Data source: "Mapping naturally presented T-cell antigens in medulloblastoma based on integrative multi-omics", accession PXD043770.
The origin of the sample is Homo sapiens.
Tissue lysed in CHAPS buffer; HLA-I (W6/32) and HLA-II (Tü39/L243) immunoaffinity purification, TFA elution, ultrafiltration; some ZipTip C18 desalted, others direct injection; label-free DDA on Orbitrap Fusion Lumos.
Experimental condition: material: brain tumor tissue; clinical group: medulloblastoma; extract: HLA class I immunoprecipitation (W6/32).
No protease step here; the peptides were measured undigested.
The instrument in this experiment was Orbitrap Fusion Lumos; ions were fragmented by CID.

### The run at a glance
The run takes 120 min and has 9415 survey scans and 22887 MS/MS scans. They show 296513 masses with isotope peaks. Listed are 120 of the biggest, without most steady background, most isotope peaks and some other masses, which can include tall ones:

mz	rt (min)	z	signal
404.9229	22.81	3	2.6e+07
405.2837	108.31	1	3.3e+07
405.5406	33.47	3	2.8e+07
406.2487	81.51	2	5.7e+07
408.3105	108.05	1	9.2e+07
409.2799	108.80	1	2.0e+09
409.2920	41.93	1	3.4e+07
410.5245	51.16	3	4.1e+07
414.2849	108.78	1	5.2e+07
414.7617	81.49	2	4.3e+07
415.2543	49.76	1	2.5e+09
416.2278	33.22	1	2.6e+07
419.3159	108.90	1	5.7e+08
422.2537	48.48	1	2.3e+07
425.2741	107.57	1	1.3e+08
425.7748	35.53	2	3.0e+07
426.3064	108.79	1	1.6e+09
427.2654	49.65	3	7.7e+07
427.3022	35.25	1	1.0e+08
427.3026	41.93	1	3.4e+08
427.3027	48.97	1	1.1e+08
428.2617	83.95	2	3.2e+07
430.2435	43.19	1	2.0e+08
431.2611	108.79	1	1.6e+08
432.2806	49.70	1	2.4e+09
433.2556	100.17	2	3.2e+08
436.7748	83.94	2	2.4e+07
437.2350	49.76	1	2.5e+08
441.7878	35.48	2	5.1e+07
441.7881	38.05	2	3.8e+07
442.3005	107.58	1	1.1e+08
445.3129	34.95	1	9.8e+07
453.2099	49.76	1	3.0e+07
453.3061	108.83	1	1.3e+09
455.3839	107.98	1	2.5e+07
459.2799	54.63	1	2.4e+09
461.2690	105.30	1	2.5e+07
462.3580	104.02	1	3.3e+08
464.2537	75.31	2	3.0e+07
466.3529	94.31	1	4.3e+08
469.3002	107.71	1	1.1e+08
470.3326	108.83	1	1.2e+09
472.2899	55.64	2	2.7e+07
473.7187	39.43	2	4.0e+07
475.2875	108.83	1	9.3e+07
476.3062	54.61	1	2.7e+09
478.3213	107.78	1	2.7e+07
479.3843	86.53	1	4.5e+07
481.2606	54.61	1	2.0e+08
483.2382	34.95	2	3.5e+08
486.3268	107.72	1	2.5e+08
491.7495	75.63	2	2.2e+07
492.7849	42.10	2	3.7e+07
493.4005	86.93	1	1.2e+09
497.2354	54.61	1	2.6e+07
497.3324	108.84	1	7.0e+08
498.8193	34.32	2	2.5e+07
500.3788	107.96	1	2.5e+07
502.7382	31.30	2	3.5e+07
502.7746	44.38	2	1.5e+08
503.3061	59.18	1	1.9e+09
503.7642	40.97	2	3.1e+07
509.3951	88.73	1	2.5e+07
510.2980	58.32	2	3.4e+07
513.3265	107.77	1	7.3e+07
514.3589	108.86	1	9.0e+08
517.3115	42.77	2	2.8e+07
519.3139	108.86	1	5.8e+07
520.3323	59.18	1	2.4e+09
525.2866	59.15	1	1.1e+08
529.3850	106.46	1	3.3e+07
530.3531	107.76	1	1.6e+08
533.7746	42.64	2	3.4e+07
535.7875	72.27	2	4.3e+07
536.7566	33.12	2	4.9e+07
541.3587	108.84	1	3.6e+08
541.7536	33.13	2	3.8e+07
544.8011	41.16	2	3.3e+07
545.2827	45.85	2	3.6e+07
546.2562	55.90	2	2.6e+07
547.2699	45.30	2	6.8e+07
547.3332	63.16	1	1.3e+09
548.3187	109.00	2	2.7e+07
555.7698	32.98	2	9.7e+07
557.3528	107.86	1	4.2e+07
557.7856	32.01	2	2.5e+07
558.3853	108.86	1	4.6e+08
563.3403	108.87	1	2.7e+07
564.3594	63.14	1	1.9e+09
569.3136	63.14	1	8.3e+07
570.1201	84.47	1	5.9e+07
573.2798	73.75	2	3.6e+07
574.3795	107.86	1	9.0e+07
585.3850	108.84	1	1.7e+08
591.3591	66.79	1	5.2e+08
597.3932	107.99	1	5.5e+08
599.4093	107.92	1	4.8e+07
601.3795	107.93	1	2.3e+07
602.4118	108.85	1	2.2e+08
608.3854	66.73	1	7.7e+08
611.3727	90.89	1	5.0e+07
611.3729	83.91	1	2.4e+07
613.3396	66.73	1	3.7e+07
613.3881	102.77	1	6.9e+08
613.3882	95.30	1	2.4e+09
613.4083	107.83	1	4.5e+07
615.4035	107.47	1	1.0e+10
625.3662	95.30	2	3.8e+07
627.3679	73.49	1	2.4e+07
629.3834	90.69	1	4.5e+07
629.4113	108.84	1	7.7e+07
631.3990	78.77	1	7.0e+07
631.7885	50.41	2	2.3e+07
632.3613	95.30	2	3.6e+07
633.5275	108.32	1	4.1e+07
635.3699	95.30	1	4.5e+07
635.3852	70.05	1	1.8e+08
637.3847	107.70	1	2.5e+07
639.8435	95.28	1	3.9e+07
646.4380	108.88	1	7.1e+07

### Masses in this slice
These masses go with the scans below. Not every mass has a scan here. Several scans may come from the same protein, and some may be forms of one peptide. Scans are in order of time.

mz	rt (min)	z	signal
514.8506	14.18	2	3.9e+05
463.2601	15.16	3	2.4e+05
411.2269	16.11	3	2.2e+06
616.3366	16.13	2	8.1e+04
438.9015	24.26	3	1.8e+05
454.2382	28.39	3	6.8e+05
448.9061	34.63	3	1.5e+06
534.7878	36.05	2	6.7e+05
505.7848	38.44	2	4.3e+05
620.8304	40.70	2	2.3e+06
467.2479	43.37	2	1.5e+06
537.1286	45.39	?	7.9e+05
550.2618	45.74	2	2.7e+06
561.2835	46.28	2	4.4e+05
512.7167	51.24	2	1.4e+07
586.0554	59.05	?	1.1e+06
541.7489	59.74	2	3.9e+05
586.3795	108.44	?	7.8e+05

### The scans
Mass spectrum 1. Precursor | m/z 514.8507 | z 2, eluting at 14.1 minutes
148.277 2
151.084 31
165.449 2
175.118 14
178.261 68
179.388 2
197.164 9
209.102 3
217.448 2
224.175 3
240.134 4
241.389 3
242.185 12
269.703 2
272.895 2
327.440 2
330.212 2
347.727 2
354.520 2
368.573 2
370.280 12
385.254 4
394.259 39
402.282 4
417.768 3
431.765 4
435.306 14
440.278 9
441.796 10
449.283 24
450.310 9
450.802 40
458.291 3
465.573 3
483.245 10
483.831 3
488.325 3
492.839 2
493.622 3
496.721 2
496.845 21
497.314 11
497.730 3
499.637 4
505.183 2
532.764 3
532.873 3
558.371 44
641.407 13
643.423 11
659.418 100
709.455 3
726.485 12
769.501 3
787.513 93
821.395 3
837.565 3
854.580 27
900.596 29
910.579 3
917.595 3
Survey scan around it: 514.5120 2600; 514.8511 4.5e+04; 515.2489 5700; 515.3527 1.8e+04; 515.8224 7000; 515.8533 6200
Top hit: KIKTGVVKR (0.95) / KLKEKVKR (0.05)
The fragments do not clearly separate these candidates.
Assigned peaks (best match):
y1	175.118
y3	402.282
y5	558.371
y6	659.418
y6^2	330.212
y7	787.513
y7^2	394.259
y8	900.596
y8^2	450.802
b2	242.185
b3	370.280
b7	726.485
b8	854.580
y3-NH3	385.254
y6-H2O	641.407
y7-H2O	769.501
y8-H2O^2	441.796
b2-H2O	224.175
b7-NH3	709.455

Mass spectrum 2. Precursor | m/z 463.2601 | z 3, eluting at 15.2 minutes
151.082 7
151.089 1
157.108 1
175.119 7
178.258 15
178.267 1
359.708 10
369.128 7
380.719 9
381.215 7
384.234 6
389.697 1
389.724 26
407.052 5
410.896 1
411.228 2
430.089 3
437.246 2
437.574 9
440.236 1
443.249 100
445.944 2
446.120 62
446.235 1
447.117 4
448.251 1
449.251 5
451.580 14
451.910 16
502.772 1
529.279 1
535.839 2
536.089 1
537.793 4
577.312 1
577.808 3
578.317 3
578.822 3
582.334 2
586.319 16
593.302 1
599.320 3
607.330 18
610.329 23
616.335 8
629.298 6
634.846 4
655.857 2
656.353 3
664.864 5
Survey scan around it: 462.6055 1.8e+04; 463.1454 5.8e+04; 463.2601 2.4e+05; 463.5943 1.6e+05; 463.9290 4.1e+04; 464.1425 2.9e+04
Top hit: RVQPEYQRRR (0.99)
Assigned peaks:
y1	175.119
y5^2	389.724
y7^2	502.772
y9^2	616.335
y9^3	411.228
b3	384.234
b5	610.329
b8^2	529.279
b9^2	607.330
y1-H2O	157.108
y5-NH3^2	381.215
b5-NH3	593.302
a5	582.334

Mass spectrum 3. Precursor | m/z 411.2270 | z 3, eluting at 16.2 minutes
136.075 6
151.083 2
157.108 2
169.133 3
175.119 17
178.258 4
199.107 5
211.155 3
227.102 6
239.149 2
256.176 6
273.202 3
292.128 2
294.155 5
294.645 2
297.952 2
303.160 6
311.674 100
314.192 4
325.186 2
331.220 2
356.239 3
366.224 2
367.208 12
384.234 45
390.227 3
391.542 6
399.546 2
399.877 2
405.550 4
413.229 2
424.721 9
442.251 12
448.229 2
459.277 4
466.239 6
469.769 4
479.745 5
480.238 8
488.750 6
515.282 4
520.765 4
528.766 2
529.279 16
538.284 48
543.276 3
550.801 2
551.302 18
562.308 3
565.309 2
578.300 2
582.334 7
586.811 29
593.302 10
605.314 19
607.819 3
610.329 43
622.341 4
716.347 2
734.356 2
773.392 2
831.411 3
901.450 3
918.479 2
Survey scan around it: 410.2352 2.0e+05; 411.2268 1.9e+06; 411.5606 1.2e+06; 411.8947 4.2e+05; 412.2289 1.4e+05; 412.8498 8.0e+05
Compared with scan 2, the neutral mass is about 156.10 Da lighter. Shared peaks include that scan's b3, b5, b8^2 and y1. Shifted by that mass, divided by the ion's charge: that scan's y5^2 to 311.674 (y4^2 here), y7^2 to 424.721 (y6^2 here), y9^2 to 538.284 (y8^2 here).
Top hit: RVQPEYQRR (0.99)
Assigned peaks:
y1	175.119
y2	331.220
y3	459.277
y4	622.341
y4^2	311.674
y6^2	424.721
y7^2	488.750
y8^2	538.284
b2	256.176
b3	384.234
b5	610.329
b6	773.392
b7	901.450
b8^2	529.279
y1-H2O	157.108
y2-NH3	314.192
y3-NH3	442.251
y4-NH3	605.314
y4-NH3^2	303.160
y5-NH3	734.356
y6-NH3	831.411
y7-H2O^2	479.745
y7-NH3^2	480.238
b2-NH3	239.149
b3-H2O	366.224
b3-NH3	367.208
b5-NH3	593.302
b8-NH3^2	520.765
a3	356.239
a5	582.334
precursor-NH3^3	405.550
int(PE-CO)	199.107
int(PE)	227.102
int(YQ)	292.128
int(VQP)	325.186
int(YQR)	448.229
Y immonium	136.075

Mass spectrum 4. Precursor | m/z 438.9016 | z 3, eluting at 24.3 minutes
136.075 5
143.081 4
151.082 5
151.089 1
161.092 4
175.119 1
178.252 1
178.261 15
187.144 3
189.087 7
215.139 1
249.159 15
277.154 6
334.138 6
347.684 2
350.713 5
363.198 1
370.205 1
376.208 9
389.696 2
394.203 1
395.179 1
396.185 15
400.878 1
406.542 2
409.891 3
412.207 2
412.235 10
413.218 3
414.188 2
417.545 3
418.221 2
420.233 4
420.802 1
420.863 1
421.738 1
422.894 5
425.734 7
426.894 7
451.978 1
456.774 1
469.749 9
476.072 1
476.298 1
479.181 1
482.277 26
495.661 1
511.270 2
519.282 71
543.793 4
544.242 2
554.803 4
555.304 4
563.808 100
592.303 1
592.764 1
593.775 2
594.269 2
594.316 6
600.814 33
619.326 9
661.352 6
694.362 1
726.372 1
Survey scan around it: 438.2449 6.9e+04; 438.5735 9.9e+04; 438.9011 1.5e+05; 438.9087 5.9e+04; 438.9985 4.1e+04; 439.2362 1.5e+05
Top hit: STYLRPPHTSR (0.99)
Assigned peaks:
y1	175.119
y3	363.198
y6	694.362
y6^2	347.684
y7^2	425.734
y8^2	482.277
y9^2	563.808
y9^3	376.208
y10^3	409.891
b2	189.087
y9-H2O^2	554.803
b3-H2O	334.138
a2	161.092
Y immonium	136.075
y9-H2O^2 M+1	555.304

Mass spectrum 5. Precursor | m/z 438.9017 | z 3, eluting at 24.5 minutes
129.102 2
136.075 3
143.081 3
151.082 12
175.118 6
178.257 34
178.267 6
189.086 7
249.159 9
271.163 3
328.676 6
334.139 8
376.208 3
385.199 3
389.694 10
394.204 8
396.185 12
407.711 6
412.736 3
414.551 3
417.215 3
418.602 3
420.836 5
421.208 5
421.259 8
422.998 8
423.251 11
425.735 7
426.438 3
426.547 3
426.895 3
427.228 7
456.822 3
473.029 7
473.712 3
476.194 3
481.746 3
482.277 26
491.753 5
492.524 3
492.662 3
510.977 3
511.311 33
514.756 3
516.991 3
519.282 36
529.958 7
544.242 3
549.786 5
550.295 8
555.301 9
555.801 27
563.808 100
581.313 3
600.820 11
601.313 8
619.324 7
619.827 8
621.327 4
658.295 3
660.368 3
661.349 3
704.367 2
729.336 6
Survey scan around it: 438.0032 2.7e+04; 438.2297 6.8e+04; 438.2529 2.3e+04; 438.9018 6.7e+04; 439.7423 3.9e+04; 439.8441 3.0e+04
Same precursor as scan 4 and at about the same time. The peaks in common include scan 4's b2, y1, y7^2, y8^2, y9^2 and y9^3.
Top hit: STYLRPPHTSR (0.99)
Assigned peaks:
y1	175.118
y7^2	425.735
y8^2	482.277
y9^2	563.808
y9^3	376.208
b2	189.086
b3-H2O	334.139
Y immonium	136.075

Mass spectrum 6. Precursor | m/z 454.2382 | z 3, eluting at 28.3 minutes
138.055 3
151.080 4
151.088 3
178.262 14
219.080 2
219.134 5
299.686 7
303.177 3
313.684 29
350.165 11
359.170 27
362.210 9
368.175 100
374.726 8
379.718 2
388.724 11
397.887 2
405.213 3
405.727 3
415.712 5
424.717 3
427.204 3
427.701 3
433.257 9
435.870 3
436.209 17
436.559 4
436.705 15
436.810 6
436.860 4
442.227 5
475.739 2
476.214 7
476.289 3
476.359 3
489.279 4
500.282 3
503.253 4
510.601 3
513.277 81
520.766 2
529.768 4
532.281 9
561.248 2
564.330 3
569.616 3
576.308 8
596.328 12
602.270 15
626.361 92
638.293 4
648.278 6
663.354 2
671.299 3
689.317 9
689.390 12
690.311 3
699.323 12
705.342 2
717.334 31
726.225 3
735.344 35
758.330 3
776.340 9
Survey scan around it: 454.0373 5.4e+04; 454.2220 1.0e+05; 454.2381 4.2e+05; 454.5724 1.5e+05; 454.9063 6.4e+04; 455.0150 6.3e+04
Top hit: RINELPSTM[Oxidation]QR (0.99)
Assigned peaks:
y2	303.177
y5	638.293
y6	735.344
y6^2	368.175
y7^2	424.717
b4	513.277
b5	626.361
b5^2	313.684
b6^2	362.210
b7^2	405.727
b9^2	529.768
y6-H2O	717.334
y6-H2O^2	359.170
y7-H2O^2	415.712
b9-H2O^2	520.766

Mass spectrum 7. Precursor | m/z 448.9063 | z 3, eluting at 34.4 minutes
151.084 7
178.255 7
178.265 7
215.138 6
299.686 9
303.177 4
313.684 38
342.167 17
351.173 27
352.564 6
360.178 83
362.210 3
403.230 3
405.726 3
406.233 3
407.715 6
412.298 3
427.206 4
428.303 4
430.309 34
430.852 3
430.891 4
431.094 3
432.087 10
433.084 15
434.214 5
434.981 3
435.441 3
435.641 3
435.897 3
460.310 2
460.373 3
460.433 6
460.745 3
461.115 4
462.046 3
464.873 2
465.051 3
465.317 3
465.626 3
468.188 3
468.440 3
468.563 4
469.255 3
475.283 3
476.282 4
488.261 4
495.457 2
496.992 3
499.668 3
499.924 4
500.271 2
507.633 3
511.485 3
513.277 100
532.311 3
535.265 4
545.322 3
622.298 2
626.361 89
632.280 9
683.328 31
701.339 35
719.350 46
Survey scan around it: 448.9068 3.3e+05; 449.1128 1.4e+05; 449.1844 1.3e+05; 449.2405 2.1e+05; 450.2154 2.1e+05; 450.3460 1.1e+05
Relative to scan 6, this peptide measures about 16.00 Da lighter. Recurring here: that scan's b4, b5, b5^2, b6^2, b7^2 and y2. Moved by the same mass, divided by the ion's charge: scan 6's y5 to 622.298, y6 to 719.350, y6^2 to 360.178.
Top hit: RINELPSTMQR (0.99)
Assigned peaks:
y2	303.177
y3	434.214
y4	535.265
y5	622.298
y6	719.350
y6^2	360.178
b4	513.277
b5	626.361
b5^2	313.684
b6^2	362.210
b7^2	405.726
y6-H2O	701.339
y6-H2O^2	351.173
y7-H2O^2	407.715

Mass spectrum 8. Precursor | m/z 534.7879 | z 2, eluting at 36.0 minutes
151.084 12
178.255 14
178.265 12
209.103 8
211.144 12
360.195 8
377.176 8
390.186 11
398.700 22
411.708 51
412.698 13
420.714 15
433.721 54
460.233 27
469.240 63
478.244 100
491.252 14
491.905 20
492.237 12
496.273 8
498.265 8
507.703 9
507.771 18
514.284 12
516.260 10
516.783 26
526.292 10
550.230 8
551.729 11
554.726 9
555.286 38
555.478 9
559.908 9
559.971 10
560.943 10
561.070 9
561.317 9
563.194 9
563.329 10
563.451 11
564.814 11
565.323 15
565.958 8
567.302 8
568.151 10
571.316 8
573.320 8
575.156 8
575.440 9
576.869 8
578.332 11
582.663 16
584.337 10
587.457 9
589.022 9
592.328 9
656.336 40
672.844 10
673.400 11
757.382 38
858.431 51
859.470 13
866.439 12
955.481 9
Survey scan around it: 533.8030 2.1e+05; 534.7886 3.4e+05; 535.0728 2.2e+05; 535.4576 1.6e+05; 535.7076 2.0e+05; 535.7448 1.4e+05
Top hit: LPTTTGSAHAL (0.99)
Assigned peaks:
y5	498.265
y6	555.286
y7	656.336
y8	757.382
y9	858.431
y10	955.481
y10^2	478.244
b2	211.144
b5	514.284
b9	866.439
b9^2	433.721
b10^2	469.240
y9-H2O^2	420.714
b5-H2O	496.273
b10-H2O^2	460.233
int(AH)	209.103

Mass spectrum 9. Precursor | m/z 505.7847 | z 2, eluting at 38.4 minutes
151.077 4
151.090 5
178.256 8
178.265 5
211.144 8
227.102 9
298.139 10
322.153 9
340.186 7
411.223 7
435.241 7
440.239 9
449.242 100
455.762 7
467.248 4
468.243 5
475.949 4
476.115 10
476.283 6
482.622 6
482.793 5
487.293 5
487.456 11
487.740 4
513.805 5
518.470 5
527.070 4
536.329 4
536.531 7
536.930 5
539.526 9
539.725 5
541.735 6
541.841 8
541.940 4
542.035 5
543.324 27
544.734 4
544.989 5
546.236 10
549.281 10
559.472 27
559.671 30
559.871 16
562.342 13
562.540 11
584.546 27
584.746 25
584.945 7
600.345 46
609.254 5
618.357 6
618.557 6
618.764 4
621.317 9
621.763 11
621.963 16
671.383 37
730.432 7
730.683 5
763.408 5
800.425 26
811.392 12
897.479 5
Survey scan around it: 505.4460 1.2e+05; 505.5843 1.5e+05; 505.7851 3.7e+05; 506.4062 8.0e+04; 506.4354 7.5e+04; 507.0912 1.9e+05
Top hit: LPEAGPGRTL (0.99)
Assigned peaks:
y5	543.324
y6	600.345
y7	671.383
y8	800.425
y9	897.479
y9^2	449.242
b2	211.144
b3	340.186
b4	411.223
b5	468.243
b9^2	440.239
int(PEA)	298.139

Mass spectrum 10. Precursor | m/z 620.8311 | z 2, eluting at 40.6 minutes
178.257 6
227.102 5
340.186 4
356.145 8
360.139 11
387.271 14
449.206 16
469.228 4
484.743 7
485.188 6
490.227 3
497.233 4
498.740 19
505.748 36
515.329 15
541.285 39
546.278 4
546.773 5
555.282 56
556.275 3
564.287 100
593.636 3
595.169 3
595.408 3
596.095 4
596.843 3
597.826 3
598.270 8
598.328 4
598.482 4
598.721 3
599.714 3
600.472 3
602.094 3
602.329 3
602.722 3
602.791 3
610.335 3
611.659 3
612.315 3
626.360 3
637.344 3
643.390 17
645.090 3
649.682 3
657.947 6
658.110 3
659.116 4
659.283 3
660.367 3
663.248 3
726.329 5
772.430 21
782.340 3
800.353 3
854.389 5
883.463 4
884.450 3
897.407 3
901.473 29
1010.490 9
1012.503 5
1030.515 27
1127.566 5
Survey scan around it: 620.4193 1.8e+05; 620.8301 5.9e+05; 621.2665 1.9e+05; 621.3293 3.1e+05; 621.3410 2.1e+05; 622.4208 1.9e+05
Top hit: LPEEEQQRVL (0.99)
Assigned peaks:
y3	387.271
y4	515.329
y5	643.390
y6	772.430
y7	901.473
y8	1030.515
y9	1127.566
y9^2	564.287
b3	340.186
b4	469.228
b5	598.270
b6	726.329
b7	854.389
b8	1010.490
b8^2	505.748
b9^2	555.282
y5-NH3	626.360
y7-H2O	883.463
y7-NH3	884.450
y8-H2O	1012.503
b8-NH3^2	497.233
b9-H2O^2	546.278
b9-NH3^2	546.773
precursor-NH3^2	612.315
int(PE)	227.102
int(PEE)	356.145
int(PEEE)	485.188

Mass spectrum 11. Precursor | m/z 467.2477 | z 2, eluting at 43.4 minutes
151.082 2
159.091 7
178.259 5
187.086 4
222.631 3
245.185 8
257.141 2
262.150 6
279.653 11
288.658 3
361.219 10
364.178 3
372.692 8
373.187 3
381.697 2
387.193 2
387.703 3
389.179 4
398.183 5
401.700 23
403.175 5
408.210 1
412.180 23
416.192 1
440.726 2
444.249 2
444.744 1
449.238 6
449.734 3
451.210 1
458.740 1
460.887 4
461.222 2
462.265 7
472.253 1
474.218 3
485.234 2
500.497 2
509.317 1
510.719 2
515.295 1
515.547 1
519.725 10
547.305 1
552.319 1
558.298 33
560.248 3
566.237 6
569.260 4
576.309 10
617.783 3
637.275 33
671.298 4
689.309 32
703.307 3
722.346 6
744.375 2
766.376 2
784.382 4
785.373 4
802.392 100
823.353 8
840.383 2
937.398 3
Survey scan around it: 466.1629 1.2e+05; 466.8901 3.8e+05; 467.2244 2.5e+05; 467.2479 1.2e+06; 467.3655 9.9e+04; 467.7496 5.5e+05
Top hit: SPTTSSQIL (0.99)
Assigned peaks:
y2	245.185
y5	547.305
b5	474.218
b7	689.309
b8	802.392
b7-H2O	671.298
b8-H2O	784.382
b8-NH3	785.373
Likely also present: RYMDAWNTVSR (3+, m/z 466.89): y2 262.150, y3 361.219, b3 451.210, y4 462.265, b4 566.237, y5 576.309, b5 637.275, b6 823.353, b7 937.398

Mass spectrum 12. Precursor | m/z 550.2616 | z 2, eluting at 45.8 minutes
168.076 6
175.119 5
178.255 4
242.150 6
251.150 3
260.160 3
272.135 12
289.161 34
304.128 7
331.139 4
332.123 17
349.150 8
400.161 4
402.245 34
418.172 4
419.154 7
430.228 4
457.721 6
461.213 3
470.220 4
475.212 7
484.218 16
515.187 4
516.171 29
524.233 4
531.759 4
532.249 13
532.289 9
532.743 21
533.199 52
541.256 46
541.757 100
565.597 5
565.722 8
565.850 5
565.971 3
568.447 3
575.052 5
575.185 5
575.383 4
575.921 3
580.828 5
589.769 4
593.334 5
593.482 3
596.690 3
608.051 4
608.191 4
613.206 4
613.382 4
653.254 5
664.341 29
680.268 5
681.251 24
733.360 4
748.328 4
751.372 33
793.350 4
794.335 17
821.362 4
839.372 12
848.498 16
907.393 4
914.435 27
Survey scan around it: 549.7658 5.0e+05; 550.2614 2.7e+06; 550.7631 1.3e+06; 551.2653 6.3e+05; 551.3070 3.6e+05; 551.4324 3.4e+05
Top hit: QGYSDFINR (0.99)
Assigned peaks:
y1	175.119
y2	289.161
y3	402.245
y5	664.341
y6	751.372
y7	914.435
y7^2	457.721
b3	349.150
y2-NH3	272.135
y4-NH3	532.289
y6-H2O	733.360
b2-H2O	168.076
b3-H2O	331.139
b3-NH3	332.123
b4-H2O	418.172
b4-NH3	419.154
b5-H2O	533.199
b6-H2O	680.268
b6-NH3	681.251
b7-H2O	793.350
b7-NH3	794.335
b8-H2O	907.393
precursor-H2O^2	541.256

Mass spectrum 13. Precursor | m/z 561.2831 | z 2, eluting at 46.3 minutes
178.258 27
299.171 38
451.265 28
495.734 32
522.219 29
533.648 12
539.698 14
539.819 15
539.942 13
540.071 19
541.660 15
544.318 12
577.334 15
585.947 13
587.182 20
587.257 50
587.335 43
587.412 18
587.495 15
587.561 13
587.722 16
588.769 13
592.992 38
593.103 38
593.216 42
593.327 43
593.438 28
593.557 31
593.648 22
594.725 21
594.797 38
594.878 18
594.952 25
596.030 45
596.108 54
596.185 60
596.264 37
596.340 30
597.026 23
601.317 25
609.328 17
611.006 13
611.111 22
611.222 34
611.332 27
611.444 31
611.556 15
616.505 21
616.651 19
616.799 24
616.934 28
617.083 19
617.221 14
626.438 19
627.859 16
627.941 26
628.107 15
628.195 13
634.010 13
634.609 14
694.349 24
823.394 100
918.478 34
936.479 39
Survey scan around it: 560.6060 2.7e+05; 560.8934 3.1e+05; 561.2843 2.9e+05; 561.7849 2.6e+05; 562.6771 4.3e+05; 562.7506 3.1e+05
Top hit: NAIEQDYRL (0.99)
Assigned peaks:
y3	451.265
y5	694.349
y6	823.394
y7	936.479
b3	299.171
b8^2	495.734

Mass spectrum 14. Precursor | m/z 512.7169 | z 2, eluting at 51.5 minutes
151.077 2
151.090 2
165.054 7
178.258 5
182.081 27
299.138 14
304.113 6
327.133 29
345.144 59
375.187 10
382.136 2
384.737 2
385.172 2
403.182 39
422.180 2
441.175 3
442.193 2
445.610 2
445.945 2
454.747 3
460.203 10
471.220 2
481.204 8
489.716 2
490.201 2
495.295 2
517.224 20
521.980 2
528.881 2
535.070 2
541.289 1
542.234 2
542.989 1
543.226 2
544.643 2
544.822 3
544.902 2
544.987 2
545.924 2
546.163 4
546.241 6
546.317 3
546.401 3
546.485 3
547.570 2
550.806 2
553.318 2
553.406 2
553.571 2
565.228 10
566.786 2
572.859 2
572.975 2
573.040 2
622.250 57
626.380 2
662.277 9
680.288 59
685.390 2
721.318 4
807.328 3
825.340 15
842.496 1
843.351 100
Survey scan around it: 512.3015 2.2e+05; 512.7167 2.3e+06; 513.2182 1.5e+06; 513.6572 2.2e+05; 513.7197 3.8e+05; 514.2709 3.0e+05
Top hit: TSDVGGYYY (0.99)
Assigned peaks:
y1	182.081
y2	345.144
y4	565.228
y5	622.250
y6	721.318
b3	304.113
b4	403.182
b5	460.203
b6	517.224
b7	680.288
b8	843.351
y2-H2O	327.133
b4-H2O	385.172
b5-H2O	442.193
b7-H2O	662.277
b8-H2O	825.340
a4	375.187
int(GGYY)	441.175

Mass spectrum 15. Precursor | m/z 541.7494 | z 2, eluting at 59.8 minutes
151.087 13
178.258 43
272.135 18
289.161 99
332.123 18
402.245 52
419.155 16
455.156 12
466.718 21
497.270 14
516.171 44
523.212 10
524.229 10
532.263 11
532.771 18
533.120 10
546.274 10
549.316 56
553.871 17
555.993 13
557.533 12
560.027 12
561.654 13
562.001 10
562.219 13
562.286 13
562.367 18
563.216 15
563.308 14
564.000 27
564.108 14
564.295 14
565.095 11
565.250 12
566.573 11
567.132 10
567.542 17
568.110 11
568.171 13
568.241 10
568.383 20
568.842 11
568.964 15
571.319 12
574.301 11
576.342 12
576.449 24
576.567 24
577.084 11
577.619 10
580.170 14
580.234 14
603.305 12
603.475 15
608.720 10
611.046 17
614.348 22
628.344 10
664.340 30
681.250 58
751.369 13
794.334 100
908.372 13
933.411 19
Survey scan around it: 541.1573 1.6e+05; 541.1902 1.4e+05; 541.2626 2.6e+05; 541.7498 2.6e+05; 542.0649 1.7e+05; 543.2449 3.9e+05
Relative to scan 12, the neutral mass is about 17.02 Da lighter. Shared peaks include that scan's y2, y3, y5 and y6. Shifted by that mass: scan 12's b3 to 332.123.
Top hit: [Gln->pyro-Glu]-QGYSDFINR (0.99)
Assigned peaks:
y2	289.161
y3	402.245
y4	549.316
y5	664.340
y6	751.369
b3	332.123
b4	419.155
b6	681.250
b7	794.334
b8	908.372
y2-NH3	272.135
b5-H2O	516.171

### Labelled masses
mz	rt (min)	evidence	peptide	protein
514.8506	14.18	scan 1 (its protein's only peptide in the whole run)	KIKTGVVKR	TBCA (rests on one peptide)
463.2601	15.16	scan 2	RVQPEYQRRR	RGP1
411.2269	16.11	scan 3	RVQPEYQRR	RGP1
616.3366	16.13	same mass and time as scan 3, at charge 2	RVQPEYQRR	RGP1
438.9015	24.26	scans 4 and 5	STYLRPPHTSR	LPCAT4
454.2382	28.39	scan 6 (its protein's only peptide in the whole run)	RINELPSTM[Oxidation]QR	NUMB (rests on one peptide)
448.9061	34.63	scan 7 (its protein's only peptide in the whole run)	RINELPSTMQR	NUMB (rests on one peptide)
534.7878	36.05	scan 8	LPTTTGSAHAL	WDR6
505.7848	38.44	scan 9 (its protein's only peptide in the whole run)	LPEAGPGRTL	ADM (rests on one peptide)
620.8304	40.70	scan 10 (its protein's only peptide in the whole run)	LPEEEQQRVL	UBTF (rests on one peptide)
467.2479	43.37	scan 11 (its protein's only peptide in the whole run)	SPTTSSQIL	HEY1 (rests on one peptide)
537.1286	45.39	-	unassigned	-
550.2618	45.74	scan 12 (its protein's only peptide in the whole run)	QGYSDFINR	DDX1 (rests on one peptide)
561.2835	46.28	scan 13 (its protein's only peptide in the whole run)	NAIEQDYRL	EPHB1 (or a close relative) (rests on one peptide)
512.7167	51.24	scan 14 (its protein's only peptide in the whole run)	TSDVGGYYY	MAP1B (rests on one peptide)
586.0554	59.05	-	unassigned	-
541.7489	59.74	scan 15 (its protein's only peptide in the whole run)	[Gln->pyro-Glu]-QGYSDFINR	DDX1 (rests on one peptide)
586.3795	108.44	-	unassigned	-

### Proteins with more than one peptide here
- Scans 2 and 3: 2 peptides of RAB6A-GEF complex partner protein 2 (RGP1, Q92546). These scans cover residues 264-273 of its 391 residues.